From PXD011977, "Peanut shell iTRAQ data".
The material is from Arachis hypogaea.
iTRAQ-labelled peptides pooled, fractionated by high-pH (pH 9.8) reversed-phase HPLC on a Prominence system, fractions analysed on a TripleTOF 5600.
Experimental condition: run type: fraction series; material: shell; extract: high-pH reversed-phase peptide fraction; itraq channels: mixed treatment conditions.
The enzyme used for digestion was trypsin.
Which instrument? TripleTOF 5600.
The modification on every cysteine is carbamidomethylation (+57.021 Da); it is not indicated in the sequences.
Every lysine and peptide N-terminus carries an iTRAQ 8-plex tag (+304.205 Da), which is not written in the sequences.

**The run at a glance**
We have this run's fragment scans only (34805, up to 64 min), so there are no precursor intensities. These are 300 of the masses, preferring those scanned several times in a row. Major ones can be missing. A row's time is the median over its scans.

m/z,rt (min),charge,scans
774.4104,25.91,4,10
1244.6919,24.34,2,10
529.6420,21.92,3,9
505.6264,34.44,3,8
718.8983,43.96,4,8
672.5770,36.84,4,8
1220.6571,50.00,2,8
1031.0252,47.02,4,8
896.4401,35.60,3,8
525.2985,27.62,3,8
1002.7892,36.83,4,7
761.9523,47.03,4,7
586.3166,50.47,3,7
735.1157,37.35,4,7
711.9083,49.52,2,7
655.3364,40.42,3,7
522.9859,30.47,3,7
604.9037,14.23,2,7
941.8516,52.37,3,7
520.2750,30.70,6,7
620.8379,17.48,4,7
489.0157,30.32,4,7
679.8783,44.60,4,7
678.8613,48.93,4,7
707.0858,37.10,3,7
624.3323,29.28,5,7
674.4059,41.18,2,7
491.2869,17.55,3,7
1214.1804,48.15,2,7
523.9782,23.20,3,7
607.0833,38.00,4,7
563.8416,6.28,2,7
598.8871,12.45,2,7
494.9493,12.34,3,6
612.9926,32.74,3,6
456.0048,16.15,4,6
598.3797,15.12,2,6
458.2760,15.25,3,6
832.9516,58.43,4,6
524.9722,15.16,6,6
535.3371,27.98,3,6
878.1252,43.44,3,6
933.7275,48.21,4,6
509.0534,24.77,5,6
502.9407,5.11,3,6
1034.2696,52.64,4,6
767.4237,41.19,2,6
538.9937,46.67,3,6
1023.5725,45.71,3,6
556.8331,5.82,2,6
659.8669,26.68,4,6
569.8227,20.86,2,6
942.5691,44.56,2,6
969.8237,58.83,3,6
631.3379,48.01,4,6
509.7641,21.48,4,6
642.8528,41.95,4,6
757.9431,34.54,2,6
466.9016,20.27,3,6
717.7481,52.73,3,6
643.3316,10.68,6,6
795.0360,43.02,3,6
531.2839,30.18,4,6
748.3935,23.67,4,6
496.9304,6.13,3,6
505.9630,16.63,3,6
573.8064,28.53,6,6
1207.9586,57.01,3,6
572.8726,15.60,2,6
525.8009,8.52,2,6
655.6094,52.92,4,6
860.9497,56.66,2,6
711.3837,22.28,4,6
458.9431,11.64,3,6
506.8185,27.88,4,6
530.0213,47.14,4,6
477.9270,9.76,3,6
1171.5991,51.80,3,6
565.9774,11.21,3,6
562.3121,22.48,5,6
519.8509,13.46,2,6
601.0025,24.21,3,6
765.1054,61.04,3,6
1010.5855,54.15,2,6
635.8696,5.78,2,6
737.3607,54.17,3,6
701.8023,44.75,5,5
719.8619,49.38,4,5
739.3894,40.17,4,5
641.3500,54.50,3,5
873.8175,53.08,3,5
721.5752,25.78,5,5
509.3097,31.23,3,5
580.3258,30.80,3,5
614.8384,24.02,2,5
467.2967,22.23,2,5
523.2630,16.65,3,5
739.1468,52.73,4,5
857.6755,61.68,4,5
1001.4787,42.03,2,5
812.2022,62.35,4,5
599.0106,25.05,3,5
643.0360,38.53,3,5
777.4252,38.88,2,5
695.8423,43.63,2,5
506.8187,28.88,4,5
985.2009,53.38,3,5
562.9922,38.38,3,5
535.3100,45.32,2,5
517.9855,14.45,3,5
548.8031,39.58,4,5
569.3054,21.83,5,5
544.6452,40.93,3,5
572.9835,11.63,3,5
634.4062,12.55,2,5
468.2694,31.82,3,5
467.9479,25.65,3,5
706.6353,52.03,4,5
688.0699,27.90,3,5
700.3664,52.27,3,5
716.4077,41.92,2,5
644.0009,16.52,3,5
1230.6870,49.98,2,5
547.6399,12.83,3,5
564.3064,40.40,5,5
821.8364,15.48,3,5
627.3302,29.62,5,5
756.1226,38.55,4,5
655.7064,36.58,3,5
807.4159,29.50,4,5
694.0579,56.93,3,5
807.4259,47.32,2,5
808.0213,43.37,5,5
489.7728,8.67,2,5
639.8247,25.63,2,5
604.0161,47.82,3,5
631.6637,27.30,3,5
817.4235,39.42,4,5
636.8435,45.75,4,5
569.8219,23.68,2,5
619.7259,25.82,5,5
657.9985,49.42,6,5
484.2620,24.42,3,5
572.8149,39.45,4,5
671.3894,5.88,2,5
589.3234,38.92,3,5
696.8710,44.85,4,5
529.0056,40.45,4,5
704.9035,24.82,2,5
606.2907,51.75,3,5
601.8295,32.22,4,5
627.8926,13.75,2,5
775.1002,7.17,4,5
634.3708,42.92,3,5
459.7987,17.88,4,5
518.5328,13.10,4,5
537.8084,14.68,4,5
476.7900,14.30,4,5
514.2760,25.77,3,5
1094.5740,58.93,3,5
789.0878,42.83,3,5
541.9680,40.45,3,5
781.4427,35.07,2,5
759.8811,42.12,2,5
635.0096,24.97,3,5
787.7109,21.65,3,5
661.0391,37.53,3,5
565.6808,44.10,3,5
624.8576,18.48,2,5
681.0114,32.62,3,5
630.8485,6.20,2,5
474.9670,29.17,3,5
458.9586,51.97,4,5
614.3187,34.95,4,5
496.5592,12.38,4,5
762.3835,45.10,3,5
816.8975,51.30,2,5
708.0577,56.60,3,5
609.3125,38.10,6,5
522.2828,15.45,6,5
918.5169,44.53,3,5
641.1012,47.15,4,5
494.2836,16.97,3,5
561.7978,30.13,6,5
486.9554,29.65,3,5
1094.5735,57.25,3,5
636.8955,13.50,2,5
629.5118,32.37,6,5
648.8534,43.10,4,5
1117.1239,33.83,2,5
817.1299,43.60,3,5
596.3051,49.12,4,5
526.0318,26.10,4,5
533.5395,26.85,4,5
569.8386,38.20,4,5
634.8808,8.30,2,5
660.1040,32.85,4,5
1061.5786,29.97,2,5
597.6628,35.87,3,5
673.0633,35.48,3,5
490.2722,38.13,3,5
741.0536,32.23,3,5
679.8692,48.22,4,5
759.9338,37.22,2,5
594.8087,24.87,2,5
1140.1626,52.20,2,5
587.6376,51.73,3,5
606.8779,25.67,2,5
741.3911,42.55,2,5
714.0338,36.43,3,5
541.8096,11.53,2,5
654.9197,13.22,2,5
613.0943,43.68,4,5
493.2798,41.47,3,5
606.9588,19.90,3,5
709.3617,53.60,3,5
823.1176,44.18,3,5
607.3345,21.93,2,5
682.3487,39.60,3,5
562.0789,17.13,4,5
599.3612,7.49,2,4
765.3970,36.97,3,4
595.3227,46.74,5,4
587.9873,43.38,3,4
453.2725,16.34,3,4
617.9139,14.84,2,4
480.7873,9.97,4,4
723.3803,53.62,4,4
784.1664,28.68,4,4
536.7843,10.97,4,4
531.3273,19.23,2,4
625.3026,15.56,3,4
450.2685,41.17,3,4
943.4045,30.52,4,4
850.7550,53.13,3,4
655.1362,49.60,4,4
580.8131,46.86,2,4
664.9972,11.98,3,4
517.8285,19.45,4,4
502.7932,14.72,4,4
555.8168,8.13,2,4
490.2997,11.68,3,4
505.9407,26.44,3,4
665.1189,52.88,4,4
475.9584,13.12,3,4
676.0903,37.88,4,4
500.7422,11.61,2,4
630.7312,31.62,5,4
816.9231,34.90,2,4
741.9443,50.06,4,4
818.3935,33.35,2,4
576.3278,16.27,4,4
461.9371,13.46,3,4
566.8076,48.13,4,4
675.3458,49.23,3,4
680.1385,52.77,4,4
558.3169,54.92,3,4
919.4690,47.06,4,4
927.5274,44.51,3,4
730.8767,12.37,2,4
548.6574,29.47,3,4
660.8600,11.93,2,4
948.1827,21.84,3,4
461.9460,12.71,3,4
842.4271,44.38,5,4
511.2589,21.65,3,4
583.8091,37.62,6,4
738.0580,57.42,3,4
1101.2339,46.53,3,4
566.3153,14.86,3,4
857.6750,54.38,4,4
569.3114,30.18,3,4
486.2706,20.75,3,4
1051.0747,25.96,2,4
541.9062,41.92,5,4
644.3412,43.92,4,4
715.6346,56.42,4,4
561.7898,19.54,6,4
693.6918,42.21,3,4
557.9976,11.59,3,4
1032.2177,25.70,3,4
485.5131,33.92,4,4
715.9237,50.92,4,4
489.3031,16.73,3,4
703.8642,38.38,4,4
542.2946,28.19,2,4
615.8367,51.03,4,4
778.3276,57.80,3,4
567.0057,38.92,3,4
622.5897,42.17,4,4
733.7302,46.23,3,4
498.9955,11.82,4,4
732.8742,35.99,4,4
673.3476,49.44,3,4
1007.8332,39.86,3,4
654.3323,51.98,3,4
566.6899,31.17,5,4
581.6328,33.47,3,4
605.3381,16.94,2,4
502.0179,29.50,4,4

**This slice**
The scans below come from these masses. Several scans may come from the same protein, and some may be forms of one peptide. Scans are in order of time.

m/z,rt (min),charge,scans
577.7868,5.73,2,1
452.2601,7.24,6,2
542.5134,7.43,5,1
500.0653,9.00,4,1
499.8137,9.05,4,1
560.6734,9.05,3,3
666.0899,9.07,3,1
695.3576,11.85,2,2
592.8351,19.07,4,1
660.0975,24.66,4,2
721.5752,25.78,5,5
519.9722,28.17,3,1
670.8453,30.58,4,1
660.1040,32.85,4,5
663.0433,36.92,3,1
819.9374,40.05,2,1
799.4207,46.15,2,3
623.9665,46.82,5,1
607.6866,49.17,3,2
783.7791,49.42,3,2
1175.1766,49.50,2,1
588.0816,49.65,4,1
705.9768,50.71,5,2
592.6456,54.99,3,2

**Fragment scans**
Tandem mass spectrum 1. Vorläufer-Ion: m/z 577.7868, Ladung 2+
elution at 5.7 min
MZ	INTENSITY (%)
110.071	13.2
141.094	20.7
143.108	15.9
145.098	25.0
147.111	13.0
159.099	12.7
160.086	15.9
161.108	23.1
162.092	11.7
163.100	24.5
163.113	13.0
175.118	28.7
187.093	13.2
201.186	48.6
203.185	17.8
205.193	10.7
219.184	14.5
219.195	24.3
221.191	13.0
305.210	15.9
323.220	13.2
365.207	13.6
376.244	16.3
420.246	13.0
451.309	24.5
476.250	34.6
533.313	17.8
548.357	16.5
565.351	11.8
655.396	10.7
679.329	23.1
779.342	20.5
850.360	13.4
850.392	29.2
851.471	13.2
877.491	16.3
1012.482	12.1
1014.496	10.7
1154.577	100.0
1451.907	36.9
Ion assignments: 175.118 y1 +R, 476.250 y4 +VSD, 779.342 y7 +MGD, 376.244 b1 +A, 679.329 b4 +MGD, 1154.577 prec, 305.210 whole tag
Hits:
- AMGDVSDR (outside chance, 25%)
Source protein: DNA damage-binding protein 1 (Ahy_A03g012983, A0A445DUK9), if the peptide is right

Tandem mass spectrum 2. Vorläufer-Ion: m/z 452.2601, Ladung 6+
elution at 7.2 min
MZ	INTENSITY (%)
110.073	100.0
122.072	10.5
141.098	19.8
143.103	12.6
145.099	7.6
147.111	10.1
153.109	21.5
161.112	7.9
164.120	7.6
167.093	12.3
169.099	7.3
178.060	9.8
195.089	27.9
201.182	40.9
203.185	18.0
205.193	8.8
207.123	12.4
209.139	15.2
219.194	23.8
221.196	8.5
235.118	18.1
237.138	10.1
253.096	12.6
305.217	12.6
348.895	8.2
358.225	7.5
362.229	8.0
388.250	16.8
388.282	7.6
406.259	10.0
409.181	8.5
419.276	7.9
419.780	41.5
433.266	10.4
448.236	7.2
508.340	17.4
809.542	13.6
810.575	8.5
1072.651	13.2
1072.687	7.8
Ion assignments: 508.340 y2 +GK, 406.259 b1 +T, 419.780 b2(2+) +K, 1072.687 b4 +PH, 358.225 b4(3+), 810.575 a2, 409.181 internal GHVD, 110.073 Imm-H
Hits:
- TKPHVNVGTIGHVDHGK (probable, 90%)
Source protein: Elongation factor Tu (Ahy_B06g080075, A0A444YGW9)

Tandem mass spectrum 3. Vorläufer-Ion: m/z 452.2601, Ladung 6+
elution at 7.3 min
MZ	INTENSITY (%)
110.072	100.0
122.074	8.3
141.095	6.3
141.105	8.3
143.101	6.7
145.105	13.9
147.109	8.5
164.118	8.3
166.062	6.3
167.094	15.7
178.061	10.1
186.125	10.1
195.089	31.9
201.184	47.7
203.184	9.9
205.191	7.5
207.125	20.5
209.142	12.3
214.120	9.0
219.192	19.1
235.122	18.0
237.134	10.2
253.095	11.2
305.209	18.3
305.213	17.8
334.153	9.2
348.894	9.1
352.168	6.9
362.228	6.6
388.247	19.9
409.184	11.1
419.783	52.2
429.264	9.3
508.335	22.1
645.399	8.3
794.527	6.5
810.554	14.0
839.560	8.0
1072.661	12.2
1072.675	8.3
Same precursor as scan 2 and at about the same time. The peaks in common include that scan's b2(2+), b4 and y2.
Ion assignments: 508.335 y2 +GK, 645.399 y3 +H, 419.783 b2(2+) +TK, 1072.675 b4 +PH, 429.264 b6(3+) +VN, 810.554 a2, 409.184 internal GHVD, 110.072 Imm-H, 305.213 whole tag
Hits:
- TKPHVNVGTIGHVDHGK (probable, 90%)
Source protein: Elongation factor Tu (Ahy_B06g080075, A0A444YGW9)

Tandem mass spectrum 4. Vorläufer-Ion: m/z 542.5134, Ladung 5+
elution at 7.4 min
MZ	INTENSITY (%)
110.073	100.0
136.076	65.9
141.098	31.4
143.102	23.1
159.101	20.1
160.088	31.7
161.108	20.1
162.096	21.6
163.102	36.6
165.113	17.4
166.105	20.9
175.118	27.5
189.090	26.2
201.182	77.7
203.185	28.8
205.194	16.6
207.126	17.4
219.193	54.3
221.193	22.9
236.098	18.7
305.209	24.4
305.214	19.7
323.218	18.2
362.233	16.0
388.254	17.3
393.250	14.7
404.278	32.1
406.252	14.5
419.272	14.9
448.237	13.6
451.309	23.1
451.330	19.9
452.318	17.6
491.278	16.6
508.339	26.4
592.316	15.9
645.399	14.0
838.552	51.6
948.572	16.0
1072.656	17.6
The same neutral mass as scan 3, in a different charge state and at about the same time. The peaks in common include scan 3's b4, y2 and y3.
Ion assignments: 451.309 y1 +K, 508.339 y2 +G, 645.399 y3 +H, 406.252 b1 +T, 838.552 b2 +K, 1072.656 b4 +PH, 110.073 Imm-H, 305.209 whole tag
Hits:
- TKPHVNVGTIGHVDHGK (probable, 90%)
Source protein: Elongation factor Tu (Ahy_B06g080075, A0A444YGW9)

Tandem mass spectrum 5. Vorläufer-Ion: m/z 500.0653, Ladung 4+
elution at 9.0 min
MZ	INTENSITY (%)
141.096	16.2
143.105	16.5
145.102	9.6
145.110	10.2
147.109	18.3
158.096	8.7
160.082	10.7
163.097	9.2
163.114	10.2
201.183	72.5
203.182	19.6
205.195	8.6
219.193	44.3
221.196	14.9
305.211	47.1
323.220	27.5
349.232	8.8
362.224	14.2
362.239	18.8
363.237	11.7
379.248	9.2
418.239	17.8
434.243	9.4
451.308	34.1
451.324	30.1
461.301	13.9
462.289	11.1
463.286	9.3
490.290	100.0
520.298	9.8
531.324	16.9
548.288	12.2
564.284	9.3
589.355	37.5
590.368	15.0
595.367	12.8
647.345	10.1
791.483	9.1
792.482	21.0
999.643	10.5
Ion assignments: 451.324 y1 +K, 791.483 y5, 362.239 b1 +G, 490.290 b2 +Q, 589.355 b3 +V, 462.289 a2, 305.211 whole tag, 792.482 y5+i
Hits:
- GQVIAKPGSVK selected as M+1 (secure, 98%)
Source protein: Elongation factor Tu (Ahy_B06g080075, A0A444YGW9)

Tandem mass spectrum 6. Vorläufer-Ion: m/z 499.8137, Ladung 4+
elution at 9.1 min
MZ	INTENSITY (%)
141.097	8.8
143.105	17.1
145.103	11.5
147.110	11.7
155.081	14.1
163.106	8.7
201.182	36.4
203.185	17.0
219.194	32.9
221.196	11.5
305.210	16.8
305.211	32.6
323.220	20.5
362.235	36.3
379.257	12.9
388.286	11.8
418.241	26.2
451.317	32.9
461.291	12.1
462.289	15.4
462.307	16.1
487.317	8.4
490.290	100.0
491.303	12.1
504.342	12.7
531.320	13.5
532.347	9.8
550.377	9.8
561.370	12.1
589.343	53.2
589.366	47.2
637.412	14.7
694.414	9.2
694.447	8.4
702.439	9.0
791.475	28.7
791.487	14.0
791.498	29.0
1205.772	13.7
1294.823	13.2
Ion assignments: 451.317 y1 +K, 550.377 y2 +V, 637.412 y3 +S, 694.447 y4 +G, 791.498 y5 +P, 1294.823 y7 +AK, 362.235 b1 +G, 490.290 b2 +Q, 589.366 b3 +V, 702.439 b4 +I, 1205.772 b6 +AK, 462.289 a2, 561.370 a3, 155.081 internal PG, 504.342 internal AK, 305.211 whole tag
Hits:
- GQVIAKPGSVK (secure, 99%)
Source protein: Elongation factor Tu (Ahy_B06g080075, A0A444YGW9)

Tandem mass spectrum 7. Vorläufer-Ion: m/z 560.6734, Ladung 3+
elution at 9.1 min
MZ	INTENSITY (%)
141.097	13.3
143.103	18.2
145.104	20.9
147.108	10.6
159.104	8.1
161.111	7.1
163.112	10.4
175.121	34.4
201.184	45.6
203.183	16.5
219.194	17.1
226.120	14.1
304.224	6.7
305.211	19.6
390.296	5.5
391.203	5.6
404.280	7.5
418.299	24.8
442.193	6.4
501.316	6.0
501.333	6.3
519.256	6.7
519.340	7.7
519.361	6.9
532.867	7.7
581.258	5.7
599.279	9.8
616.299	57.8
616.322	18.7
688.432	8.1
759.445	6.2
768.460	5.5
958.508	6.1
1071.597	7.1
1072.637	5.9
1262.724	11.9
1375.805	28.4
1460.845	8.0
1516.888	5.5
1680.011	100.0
Ion assignments: 175.121 y1 +R, 519.256 y4 +QTD, 616.299 y5 +P, 1262.724 y8 +TIK, 418.299 b1 +I, 519.340 b2 +T, 532.867 b4(2+) +IK, 599.279 y5-17, 501.333 b2-18, 390.296 a1, 442.193 internal PQTD, 305.211 whole tag
Hits:
- ITIKPQTDR (secure, 99%)
Source protein: Adenosylhomocysteinase (Ahy_B03g061767, A0A444ZRU7)

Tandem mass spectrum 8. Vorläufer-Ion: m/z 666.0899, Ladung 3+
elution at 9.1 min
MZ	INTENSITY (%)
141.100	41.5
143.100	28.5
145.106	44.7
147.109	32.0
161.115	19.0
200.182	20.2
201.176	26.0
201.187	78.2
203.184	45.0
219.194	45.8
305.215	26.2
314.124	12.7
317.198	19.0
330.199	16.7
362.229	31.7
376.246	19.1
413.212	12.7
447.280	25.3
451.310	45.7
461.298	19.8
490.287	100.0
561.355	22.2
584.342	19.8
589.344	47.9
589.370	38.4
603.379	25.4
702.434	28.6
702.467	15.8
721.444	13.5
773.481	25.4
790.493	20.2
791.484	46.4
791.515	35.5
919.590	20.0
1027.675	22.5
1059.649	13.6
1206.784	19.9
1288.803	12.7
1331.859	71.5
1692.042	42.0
The same neutral mass as scan 6, in a different charge state and at about the same time. The peaks in common include that scan's b1, b2, b3, b4, y1 and y5.
Ion assignments: 451.310 y1 +K, 791.484 y5, 362.229 b1 +G, 490.287 b2 +Q, 589.370 b3 +V, 702.434 b4 +I, 773.481 b5 +A, 603.379 b6(2+) +K, 1206.784 y6-17, 561.355 a3
Hits:
- GQVIAKPGSVK (secure, 99%)
Source protein: Elongation factor Tu (Ahy_B06g080075, A0A444YGW9)

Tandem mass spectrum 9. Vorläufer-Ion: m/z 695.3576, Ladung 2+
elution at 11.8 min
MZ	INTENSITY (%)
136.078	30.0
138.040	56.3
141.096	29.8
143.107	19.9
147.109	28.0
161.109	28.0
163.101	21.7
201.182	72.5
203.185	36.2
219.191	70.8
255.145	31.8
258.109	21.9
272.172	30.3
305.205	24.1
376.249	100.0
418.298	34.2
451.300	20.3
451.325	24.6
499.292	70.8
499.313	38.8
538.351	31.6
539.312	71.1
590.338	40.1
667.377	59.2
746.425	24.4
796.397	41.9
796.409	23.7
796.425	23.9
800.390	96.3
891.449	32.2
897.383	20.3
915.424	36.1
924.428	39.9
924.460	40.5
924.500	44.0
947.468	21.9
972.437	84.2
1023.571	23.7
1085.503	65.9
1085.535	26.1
Ion assignments: no ion series assigned
Hits: not identified

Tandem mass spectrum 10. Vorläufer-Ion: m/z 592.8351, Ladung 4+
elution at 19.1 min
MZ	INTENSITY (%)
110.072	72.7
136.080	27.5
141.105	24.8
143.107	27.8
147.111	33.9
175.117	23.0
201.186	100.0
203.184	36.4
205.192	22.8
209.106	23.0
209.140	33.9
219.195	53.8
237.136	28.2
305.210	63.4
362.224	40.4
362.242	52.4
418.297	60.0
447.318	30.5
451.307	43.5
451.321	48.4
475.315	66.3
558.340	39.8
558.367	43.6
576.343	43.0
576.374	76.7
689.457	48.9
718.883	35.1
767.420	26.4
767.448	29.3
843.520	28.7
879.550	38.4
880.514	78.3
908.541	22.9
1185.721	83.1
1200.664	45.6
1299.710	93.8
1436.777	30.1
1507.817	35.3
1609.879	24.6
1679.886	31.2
Ion assignments: 175.117 y1 +R, 908.541 y5, 1200.664 y7 +EY, 1299.710 y8 +V, 1436.777 y9 +H, 718.883 y9(2+), 1507.817 y10 +A, 1679.886 y12 +AT, 475.315 b2 +GI, 576.374 b3 +T, 689.457 b4 +I, 843.520 b6-18, 447.318 a2, 110.072 Imm-H, 305.210 whole tag
Hits:
- GITIATAHVEYETAKR (secure, 99%)
Source protein: Elongation factor Tu (Ahy_B06g080075, A0A444YGW9)

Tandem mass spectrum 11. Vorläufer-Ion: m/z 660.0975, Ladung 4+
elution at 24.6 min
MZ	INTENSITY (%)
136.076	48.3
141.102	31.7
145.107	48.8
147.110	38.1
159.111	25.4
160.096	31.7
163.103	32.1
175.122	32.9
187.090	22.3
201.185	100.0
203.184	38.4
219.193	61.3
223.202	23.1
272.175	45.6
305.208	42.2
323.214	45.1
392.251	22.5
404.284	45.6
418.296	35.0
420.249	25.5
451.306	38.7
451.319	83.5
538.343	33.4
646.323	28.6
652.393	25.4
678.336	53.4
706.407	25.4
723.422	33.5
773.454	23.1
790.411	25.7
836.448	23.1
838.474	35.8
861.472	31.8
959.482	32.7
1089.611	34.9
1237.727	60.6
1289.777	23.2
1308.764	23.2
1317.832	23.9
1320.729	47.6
Ion assignments: 451.319 y1 +K, 418.296 b1 +L, 790.411 b4 +DQE, 861.472 b5 +A
Hits:
- LDQEAEQNVIN[Deamidated]GVADGEVK (outside chance, 30%)
- LDQEAEQNVINGVADGEVK selected as M+1 (outside chance, 10%)
- LDQEAEQN[Deamidated]VINGVADGEVK (outside chance, 5%)
Source protein: Nucleolar protein 56 (Ahy_B05g075329, A0A444Z111), if the peptide is right

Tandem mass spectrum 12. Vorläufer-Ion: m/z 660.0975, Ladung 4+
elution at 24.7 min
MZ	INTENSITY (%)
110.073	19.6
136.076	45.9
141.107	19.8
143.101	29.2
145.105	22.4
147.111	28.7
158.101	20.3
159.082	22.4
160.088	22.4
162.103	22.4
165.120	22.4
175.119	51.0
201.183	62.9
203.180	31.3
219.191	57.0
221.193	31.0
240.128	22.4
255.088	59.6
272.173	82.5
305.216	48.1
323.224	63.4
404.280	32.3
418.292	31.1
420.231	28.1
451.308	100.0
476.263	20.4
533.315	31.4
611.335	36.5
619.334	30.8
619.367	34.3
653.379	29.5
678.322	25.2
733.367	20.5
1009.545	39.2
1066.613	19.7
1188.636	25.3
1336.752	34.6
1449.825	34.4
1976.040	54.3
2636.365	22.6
Ion assignments: no ion series assigned
Hits: no confident match

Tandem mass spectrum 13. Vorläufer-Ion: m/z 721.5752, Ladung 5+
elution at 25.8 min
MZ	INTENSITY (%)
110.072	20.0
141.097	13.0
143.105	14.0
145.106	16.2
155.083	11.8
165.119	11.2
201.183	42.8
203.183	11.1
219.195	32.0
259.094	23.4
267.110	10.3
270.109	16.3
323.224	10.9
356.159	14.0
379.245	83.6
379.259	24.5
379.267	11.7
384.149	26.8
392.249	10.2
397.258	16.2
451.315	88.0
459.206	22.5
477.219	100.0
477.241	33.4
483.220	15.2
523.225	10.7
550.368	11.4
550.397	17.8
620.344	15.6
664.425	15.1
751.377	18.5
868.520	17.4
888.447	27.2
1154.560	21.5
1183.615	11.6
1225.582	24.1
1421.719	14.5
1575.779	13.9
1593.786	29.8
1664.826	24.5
Ion assignments: no ion series assigned
Hits: not identified

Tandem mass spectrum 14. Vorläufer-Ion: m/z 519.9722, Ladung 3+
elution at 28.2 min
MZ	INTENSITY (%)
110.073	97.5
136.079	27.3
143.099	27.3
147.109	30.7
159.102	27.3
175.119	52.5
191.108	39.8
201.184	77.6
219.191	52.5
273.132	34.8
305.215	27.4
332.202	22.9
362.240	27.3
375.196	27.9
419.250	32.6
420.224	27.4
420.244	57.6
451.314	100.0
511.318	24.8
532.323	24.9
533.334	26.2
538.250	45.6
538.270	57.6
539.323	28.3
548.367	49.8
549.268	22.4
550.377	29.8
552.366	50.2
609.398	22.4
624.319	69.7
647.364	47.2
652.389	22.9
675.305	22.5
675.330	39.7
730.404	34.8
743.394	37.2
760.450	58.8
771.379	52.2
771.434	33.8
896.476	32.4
Ion assignments: 451.314 y1 +K, 548.367 y2 +P, 332.202 y3(2+) +D, 539.323 b2 +FS, 652.389 b3 +L, 511.318 a2
Hits:
- FSLGVSDPK (probable, 95%)
Source protein: Nucleolar protein 56 (Ahy_B05g075329, A0A444Z111)

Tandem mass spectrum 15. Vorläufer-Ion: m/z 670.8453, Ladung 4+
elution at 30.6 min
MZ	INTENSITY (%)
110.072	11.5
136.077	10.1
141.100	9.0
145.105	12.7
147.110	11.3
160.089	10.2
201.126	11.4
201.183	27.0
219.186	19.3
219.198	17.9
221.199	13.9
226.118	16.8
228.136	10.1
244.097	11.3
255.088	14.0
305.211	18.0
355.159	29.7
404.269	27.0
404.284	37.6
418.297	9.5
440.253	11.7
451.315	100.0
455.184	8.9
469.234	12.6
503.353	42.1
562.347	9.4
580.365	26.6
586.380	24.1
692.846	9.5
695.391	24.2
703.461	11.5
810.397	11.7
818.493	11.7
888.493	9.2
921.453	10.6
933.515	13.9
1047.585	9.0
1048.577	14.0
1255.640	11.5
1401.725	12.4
Ion assignments: 451.315 y1 +K, 580.365 y2 +E, 695.391 y3 +D, 404.284 b1 +V, 503.353 b2 +V, 703.461 b4 +TV, 818.493 b5 +D, 933.515 b6 +D, 1401.725 b10, 562.347 y2-18, 921.453 y5-18, 586.380 b3-18, 1255.640 b9-17, 201.126 internal VT, 226.118 internal PQ, 228.136 internal LN
Hits:
- VVTVDDNPQEILNEDDEK (secure, 99%)
Source protein: Factor of DNA methylation (Ahy_B09g094640, A0A444XBT6)

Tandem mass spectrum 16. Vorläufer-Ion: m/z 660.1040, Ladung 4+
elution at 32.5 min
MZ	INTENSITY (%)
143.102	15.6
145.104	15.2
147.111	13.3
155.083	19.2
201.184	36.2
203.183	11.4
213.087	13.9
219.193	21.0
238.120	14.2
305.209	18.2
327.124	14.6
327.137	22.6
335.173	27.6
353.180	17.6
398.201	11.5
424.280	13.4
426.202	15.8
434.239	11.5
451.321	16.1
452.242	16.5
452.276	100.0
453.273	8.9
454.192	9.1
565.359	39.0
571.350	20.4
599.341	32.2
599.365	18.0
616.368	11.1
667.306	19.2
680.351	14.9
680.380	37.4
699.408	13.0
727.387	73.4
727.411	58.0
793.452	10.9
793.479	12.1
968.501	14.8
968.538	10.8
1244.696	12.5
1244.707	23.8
Ion assignments: 451.321 y1 +K, 565.359 y2 +N, 680.380 y3 +D, 793.479 y4 +I, 1244.707 y9, 452.276 b1 +F, 599.341 b2 +F, 727.411 b3 +Q, 968.501 b6 +PGS, 424.280 a1, 571.350 a2, 699.408 a3, 213.087 internal PD, 353.180 internal PPGT, 454.192 internal PGSPD, 305.209 whole tag
Hits:
- FFQPGSPDNVPPGTVIDNK (secure, 99%)
Source protein: Protein argonaute (Ahy_A07g031552, A0A445C479)

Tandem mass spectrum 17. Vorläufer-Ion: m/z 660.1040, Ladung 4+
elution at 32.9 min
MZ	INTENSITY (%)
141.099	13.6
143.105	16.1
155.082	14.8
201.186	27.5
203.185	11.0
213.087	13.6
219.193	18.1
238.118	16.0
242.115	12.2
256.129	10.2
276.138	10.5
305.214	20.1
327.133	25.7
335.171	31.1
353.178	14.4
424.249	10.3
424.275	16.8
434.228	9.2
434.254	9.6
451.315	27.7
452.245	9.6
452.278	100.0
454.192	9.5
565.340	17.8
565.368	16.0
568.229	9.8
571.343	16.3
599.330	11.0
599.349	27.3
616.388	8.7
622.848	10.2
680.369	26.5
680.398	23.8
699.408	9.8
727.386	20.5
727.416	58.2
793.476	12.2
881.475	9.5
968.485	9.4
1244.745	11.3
Same precursor as scan 16 and at about the same time. The peaks in common include that scan's b1, b2, b3, y1, y2 and y4.
Ion assignments: 451.315 y1 +K, 565.368 y2 +N, 680.398 y3 +D, 793.476 y4 +I, 452.278 b1 +F, 599.349 b2 +F, 727.416 b3 +Q, 881.475 b5 +PG, 565.340 y8-18(2+), 699.408 a3, 155.082 internal PG, 213.087 internal PD, 238.118 internal PGT-18, 242.115 internal PGS, 256.129 internal PGT, 327.133 internal PDN, 454.192 internal PGSPD, 305.214 whole tag
Hits:
- FFQPGSPDNVPPGTVIDNK (probable, 90%)
Source protein: Protein argonaute (Ahy_A07g031552, A0A445C479)

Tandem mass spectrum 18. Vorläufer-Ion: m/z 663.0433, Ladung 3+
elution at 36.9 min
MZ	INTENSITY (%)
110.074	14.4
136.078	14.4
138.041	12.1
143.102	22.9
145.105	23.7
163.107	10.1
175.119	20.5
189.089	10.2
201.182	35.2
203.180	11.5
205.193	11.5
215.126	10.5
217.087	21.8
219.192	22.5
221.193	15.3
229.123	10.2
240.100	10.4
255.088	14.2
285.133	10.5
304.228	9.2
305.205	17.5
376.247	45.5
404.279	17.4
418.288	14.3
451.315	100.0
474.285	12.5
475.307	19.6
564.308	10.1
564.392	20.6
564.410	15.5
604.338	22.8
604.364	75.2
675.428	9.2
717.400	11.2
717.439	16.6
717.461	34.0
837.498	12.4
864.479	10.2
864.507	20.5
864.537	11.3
Ion assignments: 451.315 y1 +K, 376.247 b1 +A, 717.439 b4 +VEL, 864.507 b5 +F, 675.428 y3-17
Hits:
- AVELFSGASEQIK (secure, 99%)
Source protein: Neutral ceramidase (Ahy_A07g031091, A0A445C2T4)

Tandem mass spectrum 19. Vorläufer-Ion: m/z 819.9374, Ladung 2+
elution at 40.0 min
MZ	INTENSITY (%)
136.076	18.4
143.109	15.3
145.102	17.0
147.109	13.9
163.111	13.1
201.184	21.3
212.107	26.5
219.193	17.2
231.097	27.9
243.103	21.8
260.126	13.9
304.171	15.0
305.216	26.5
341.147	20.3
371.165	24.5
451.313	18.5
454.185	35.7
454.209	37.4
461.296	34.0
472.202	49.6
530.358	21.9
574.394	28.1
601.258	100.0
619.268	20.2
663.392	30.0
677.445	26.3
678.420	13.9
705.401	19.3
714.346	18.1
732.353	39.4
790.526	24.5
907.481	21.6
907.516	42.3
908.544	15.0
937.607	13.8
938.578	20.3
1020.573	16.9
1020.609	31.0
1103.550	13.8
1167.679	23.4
Ion assignments: no ion series assigned
Hits: none found

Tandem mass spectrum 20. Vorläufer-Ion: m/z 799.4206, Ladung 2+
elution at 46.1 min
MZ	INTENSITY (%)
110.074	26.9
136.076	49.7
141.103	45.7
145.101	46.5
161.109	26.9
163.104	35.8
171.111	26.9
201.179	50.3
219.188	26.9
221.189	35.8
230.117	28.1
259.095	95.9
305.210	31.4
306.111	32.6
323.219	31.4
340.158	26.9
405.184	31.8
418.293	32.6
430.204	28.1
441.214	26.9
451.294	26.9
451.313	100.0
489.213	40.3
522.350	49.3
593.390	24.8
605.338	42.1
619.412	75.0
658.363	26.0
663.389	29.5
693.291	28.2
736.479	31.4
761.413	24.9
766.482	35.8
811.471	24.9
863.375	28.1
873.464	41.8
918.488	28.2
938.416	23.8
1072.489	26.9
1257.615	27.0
Ion assignments: no ion series assigned
Hits: unknown

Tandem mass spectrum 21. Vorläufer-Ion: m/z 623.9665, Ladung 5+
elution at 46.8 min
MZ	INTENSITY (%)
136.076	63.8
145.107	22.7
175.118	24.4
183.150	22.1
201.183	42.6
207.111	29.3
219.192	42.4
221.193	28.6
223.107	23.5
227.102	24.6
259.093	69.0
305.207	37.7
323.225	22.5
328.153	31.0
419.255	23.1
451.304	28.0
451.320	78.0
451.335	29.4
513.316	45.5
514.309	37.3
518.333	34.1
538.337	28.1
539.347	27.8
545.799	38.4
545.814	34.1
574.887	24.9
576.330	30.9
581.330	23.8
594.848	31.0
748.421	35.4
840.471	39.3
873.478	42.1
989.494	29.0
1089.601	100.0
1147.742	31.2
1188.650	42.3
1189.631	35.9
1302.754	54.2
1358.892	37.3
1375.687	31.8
Ion assignments: no ion series assigned
Hits: none found

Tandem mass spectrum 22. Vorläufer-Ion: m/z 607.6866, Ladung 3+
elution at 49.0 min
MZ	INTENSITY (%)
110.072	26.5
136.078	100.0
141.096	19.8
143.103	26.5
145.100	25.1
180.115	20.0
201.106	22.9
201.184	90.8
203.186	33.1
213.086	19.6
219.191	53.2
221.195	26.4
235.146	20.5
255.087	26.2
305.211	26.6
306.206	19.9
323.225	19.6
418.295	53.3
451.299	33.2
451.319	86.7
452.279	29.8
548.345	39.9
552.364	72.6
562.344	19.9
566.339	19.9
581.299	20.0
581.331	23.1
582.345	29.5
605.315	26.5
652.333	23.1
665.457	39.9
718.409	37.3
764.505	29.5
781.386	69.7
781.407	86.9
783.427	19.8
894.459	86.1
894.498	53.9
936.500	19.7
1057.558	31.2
Ion assignments: 451.319 y1 +K, 552.364 y2 +T, 665.457 y3 +L, 764.505 y4 +V, 452.279 b1 +F, 581.331 b2 +E, 781.407 b4 +AE, 894.498 b5 +I, 1057.558 b6 +Y, 136.078 Imm-Y
Hits:
- FEAEIYVLTK (secure, 99%)
Source protein: Elongation factor Tu (Ahy_B06g080075, A0A444YGW9)

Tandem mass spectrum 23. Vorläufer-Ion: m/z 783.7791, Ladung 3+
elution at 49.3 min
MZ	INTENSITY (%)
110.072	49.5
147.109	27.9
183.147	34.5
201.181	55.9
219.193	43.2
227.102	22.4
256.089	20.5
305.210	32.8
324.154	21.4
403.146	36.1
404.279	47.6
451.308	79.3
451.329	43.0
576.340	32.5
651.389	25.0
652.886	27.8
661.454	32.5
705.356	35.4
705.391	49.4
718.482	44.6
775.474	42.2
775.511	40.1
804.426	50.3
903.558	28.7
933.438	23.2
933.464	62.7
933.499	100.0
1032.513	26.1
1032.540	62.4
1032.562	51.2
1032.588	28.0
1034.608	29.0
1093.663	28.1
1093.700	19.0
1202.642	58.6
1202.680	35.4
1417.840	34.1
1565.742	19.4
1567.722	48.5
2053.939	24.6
Ion assignments: 451.329 y1 +K, 661.454 y3 +PL, 718.482 y4 +G, 775.511 y5 +G, 903.558 y6 +Q, 1034.608 y7 +M, 404.279 b1 +V, 576.340 b3 +GD, 705.391 b4 +E, 804.426 b5 +V, 933.499 b6 +E, 1032.562 b7 +V, 1202.642 b9 +LG
Hits:
- VGDEVEVLGLMQGGPLK (secure, 99%)
Source protein: Elongation factor Tu (Ahy_B06g080075, A0A444YGW9)

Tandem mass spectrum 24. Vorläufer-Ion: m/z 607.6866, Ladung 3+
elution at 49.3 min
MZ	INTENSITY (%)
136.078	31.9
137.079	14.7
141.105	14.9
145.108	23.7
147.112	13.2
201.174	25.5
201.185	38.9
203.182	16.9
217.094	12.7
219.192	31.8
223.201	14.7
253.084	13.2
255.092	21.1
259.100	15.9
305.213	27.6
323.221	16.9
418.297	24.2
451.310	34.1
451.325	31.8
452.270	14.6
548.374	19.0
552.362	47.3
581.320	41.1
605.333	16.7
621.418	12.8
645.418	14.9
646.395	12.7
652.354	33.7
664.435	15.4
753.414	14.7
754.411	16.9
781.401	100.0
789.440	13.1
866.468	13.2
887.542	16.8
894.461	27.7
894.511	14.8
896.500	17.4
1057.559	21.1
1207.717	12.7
Same precursor as scan 22 and at about the same time. Recurring here: that scan's b2, b4, b6, y1 and y2.
Ion assignments: 451.325 y1 +K, 552.362 y2 +T, 581.320 b2 +FE, 652.354 b3 +A, 781.401 b4 +E, 1057.559 b6 +IY, 136.078 Imm-Y, 305.213 whole tag
Hits:
- FEAEIYVLTK (secure, 99%)
Source protein: Elongation factor Tu (Ahy_B06g080075, A0A444YGW9)

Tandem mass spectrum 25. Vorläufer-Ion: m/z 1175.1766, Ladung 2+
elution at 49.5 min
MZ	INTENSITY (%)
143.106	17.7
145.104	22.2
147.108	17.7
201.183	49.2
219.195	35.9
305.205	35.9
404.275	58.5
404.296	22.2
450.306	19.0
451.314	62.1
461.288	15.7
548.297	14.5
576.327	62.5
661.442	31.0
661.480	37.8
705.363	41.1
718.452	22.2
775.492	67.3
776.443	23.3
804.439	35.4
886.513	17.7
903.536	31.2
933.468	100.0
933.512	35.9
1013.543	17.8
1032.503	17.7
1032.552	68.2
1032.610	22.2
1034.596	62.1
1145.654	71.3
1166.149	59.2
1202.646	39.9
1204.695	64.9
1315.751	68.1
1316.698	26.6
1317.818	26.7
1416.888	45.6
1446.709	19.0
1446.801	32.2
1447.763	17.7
Same neutral mass as scan 23, in a different charge state and at about the same time. The peaks in common include scan 23's b1, b3, b5, b7, b9, y3 and y7.
Ion assignments: 451.314 y1 +K, 661.442 y3 +PL, 775.492 y5 +GG, 903.536 y6 +Q, 1034.596 y7 +M, 1204.695 y9 +GL, 404.275 b1 +V, 576.327 b3 +GD, 705.363 b4 +E, 804.439 b5 +V, 933.468 b6 +E, 1032.552 b7 +V, 1145.654 b8 +L, 1202.646 b9 +G, 1315.751 b10 +L, 1446.801 b11 +M, 886.513 y6-17, 776.443 a5, 1166.149 prec-18(2+)
Hits:
- VGDEVEVLGLMQGGPLK (secure, 99%)
Source protein: Elongation factor Tu (Ahy_B06g080075, A0A444YGW9)

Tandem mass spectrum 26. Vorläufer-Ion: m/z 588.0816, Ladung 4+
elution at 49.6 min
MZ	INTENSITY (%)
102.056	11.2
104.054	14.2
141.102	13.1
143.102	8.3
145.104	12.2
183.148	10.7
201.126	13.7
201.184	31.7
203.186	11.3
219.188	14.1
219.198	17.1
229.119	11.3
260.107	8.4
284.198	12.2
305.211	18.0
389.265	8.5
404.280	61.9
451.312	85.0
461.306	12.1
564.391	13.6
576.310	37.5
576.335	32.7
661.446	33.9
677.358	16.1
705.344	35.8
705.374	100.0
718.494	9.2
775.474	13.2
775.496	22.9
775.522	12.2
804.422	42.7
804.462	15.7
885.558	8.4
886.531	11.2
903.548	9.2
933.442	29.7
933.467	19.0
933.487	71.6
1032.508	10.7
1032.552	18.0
The same neutral mass as scan 23, in a different charge state and at about the same time. Recurring here: scan 23's b1, b3, b4, b6, b7, y3, y5 and y6.
Ion assignments: 451.312 y1 +K, 661.446 y3 +PL, 775.496 y5 +GG, 903.548 y6 +Q, 404.280 b1 +V, 461.306 b2 +G, 576.335 b3 +D, 705.374 b4 +E, 933.487 b6 +VE, 1032.552 b7 +V, 886.531 y6-17, 229.119 internal EV, 260.107 internal MQ, 284.198 internal LGL, 102.056 Imm-E, 104.054 Imm-M, 305.211 whole tag
Hits:
- VGDEVEVLGLMQGGPLK (secure, 99%)
Source protein: Elongation factor Tu (Ahy_B06g080075, A0A444YGW9)

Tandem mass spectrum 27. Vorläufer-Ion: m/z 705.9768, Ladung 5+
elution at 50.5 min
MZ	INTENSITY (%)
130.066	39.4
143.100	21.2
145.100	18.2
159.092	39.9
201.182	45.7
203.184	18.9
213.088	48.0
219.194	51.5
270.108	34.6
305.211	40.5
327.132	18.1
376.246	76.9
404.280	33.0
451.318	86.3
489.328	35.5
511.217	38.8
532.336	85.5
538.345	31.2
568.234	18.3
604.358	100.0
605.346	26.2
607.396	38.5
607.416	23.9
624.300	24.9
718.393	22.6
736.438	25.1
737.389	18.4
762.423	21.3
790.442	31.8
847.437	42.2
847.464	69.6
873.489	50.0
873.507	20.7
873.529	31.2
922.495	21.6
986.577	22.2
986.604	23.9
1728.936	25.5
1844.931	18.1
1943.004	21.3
Ion assignments: 451.318 y1 +K, 607.416 y3 +GV, 736.438 y4 +E, 873.507 y5 +H, 986.604 y6 +I, 1728.936 y14, 922.495 y15(2+) +D, 1943.004 y16 +V, 376.246 b1 +A, 489.328 b2 +L, 604.358 b3 +D, 790.442 b4 +W, 847.464 b5 +G, 213.088 internal PD, 270.108 internal GPD, 327.132 internal GGPD, 511.217 internal PSGGPD, 159.092 Imm-W, 305.211 whole tag
Hits:
- ALDWGPSGGPDLIVDDGGDATLLIHEGVK (probable, 90%)
Source protein: Adenosylhomocysteinase (Ahy_B03g061767, A0A444ZRU7)

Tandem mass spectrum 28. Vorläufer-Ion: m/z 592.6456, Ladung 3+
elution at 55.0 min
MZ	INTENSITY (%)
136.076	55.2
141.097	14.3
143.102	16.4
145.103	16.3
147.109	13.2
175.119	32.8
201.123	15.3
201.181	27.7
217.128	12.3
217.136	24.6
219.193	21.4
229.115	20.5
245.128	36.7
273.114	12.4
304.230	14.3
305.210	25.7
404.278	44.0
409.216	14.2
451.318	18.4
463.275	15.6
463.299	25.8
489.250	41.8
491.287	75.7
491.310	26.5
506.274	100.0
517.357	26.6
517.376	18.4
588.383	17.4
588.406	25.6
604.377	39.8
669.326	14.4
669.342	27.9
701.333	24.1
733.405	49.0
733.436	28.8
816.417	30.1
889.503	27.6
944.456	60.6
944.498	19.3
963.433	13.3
Ion assignments: 175.119 y1 +R, 409.216 y3 +FS, 506.274 y4 +P, 669.342 y5 +Y, 816.417 y6 +F, 944.456 y8 +GA, 491.287 b1 +W, 604.377 b2 +I, 733.405 b3 +E, 889.503 b5 +VG, 245.128 y2-17, 489.250 y4-17, 463.299 a1, 136.076 Imm-Y, 305.210 whole tag
Hits:
- WIEVGAFYPFSR (secure, 99%)
Source protein: Alpha-xylosidase (Ahy_B05g076405, A0A444Z364)

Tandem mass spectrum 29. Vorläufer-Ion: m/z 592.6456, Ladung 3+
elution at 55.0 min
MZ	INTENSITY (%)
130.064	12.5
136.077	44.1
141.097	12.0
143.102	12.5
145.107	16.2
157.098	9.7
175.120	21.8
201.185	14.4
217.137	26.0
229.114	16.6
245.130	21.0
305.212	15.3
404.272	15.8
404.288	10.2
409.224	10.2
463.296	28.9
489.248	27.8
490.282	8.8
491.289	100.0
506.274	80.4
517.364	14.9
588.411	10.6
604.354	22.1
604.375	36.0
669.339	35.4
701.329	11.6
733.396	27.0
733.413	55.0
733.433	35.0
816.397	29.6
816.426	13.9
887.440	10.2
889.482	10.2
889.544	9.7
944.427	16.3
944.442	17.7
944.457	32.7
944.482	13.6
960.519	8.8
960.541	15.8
The same precursor as scan 28 and at about the same time. Recurring here: scan 28's b1, b2, b3, y1, y3, y4, y5 and y8.
Ion assignments: 175.120 y1 +R, 409.224 y3 +FS, 506.274 y4 +P, 669.339 y5 +Y, 816.397 y6 +F, 887.440 y7 +A, 944.457 y8 +G, 491.289 b1 +W, 604.375 b2 +I, 733.413 b3 +E, 960.541 b6 +VGA, 489.248 y4-17, 245.130 y4-17(2+), 463.296 a1, 157.098 internal VG, 136.077 Imm-Y, 305.212 whole tag
Hits:
- WIEVGAFYPFSR (secure, 99%)
Source protein: Alpha-xylosidase (Ahy_B05g076405, A0A444Z364)

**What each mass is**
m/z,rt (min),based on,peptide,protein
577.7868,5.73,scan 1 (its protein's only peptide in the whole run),AMGDVSDR (only a guess),"DNA damage-binding protein 1 (A0A445DUK9), if the peptide is right (rests on one peptide)"
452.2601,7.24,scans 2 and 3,TKPHVNVGTIGHVDHGK,Elongation factor Tu (A0A444YGW9)
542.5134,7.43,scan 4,TKPHVNVGTIGHVDHGK,Elongation factor Tu (A0A444YGW9)
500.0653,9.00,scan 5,GQVIAKPGSVK selected as M+1,Elongation factor Tu (A0A444YGW9)
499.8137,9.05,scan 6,GQVIAKPGSVK,Elongation factor Tu (A0A444YGW9)
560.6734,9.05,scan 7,ITIKPQTDR,Adenosylhomocysteinase (A0A444ZRU7)
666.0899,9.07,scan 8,GQVIAKPGSVK,Elongation factor Tu (A0A444YGW9)
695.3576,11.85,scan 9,unknown,-
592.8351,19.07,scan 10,GITIATAHVEYETAKR,Elongation factor Tu (A0A444YGW9)
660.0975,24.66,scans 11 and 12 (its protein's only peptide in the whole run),LDQEAEQNVIN[Deamidated]GVADGEVK (only a guess),"Nucleolar protein 56 (A0A444Z111), if the peptide is right (rests on one peptide)"
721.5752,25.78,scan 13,unknown,-
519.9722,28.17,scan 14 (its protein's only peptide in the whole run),FSLGVSDPK,Nucleolar protein 56 (A0A444Z111) (rests on one peptide)
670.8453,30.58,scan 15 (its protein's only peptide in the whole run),VVTVDDNPQEILNEDDEK,Factor of DNA methylation (A0A444XBT6) (rests on one peptide)
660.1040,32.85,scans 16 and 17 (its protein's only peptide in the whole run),FFQPGSPDNVPPGTVIDNK,Protein argonaute (A0A445C479) (rests on one peptide)
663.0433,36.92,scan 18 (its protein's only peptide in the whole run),AVELFSGASEQIK,Neutral ceramidase (A0A445C2T4) (rests on one peptide)
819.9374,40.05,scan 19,unknown,-
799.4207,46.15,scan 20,unknown,-
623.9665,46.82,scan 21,unknown,-
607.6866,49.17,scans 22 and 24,FEAEIYVLTK,Elongation factor Tu (A0A444YGW9)
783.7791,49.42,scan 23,VGDEVEVLGLMQGGPLK,Elongation factor Tu (A0A444YGW9)
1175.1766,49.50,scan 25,VGDEVEVLGLMQGGPLK,Elongation factor Tu (A0A444YGW9)
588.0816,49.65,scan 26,VGDEVEVLGLMQGGPLK,Elongation factor Tu (A0A444YGW9)
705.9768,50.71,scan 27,ALDWGPSGGPDLIVDDGGDATLLIHEGVK,Adenosylhomocysteinase (A0A444ZRU7)
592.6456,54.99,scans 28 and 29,WIEVGAFYPFSR,Alpha-xylosidase (A0A444Z364)

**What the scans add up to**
- Scans 2, 3, 4, 5, 6, 8, 10, 22, 23, 24, 25 and 26: 5 peptides of Elongation factor Tu (Ahy_B06g080075, A0A444YGW9). These scans cover residues 65-81, 116-131, 297-313, 350-360 and 365-374 of its 454 residues.
- Scans 7 and 27: 2 peptides of Adenosylhomocysteinase (Ahy_B03g061767, A0A444ZRU7). These scans cover residues 124-152 and 369-377 of its 485 residues.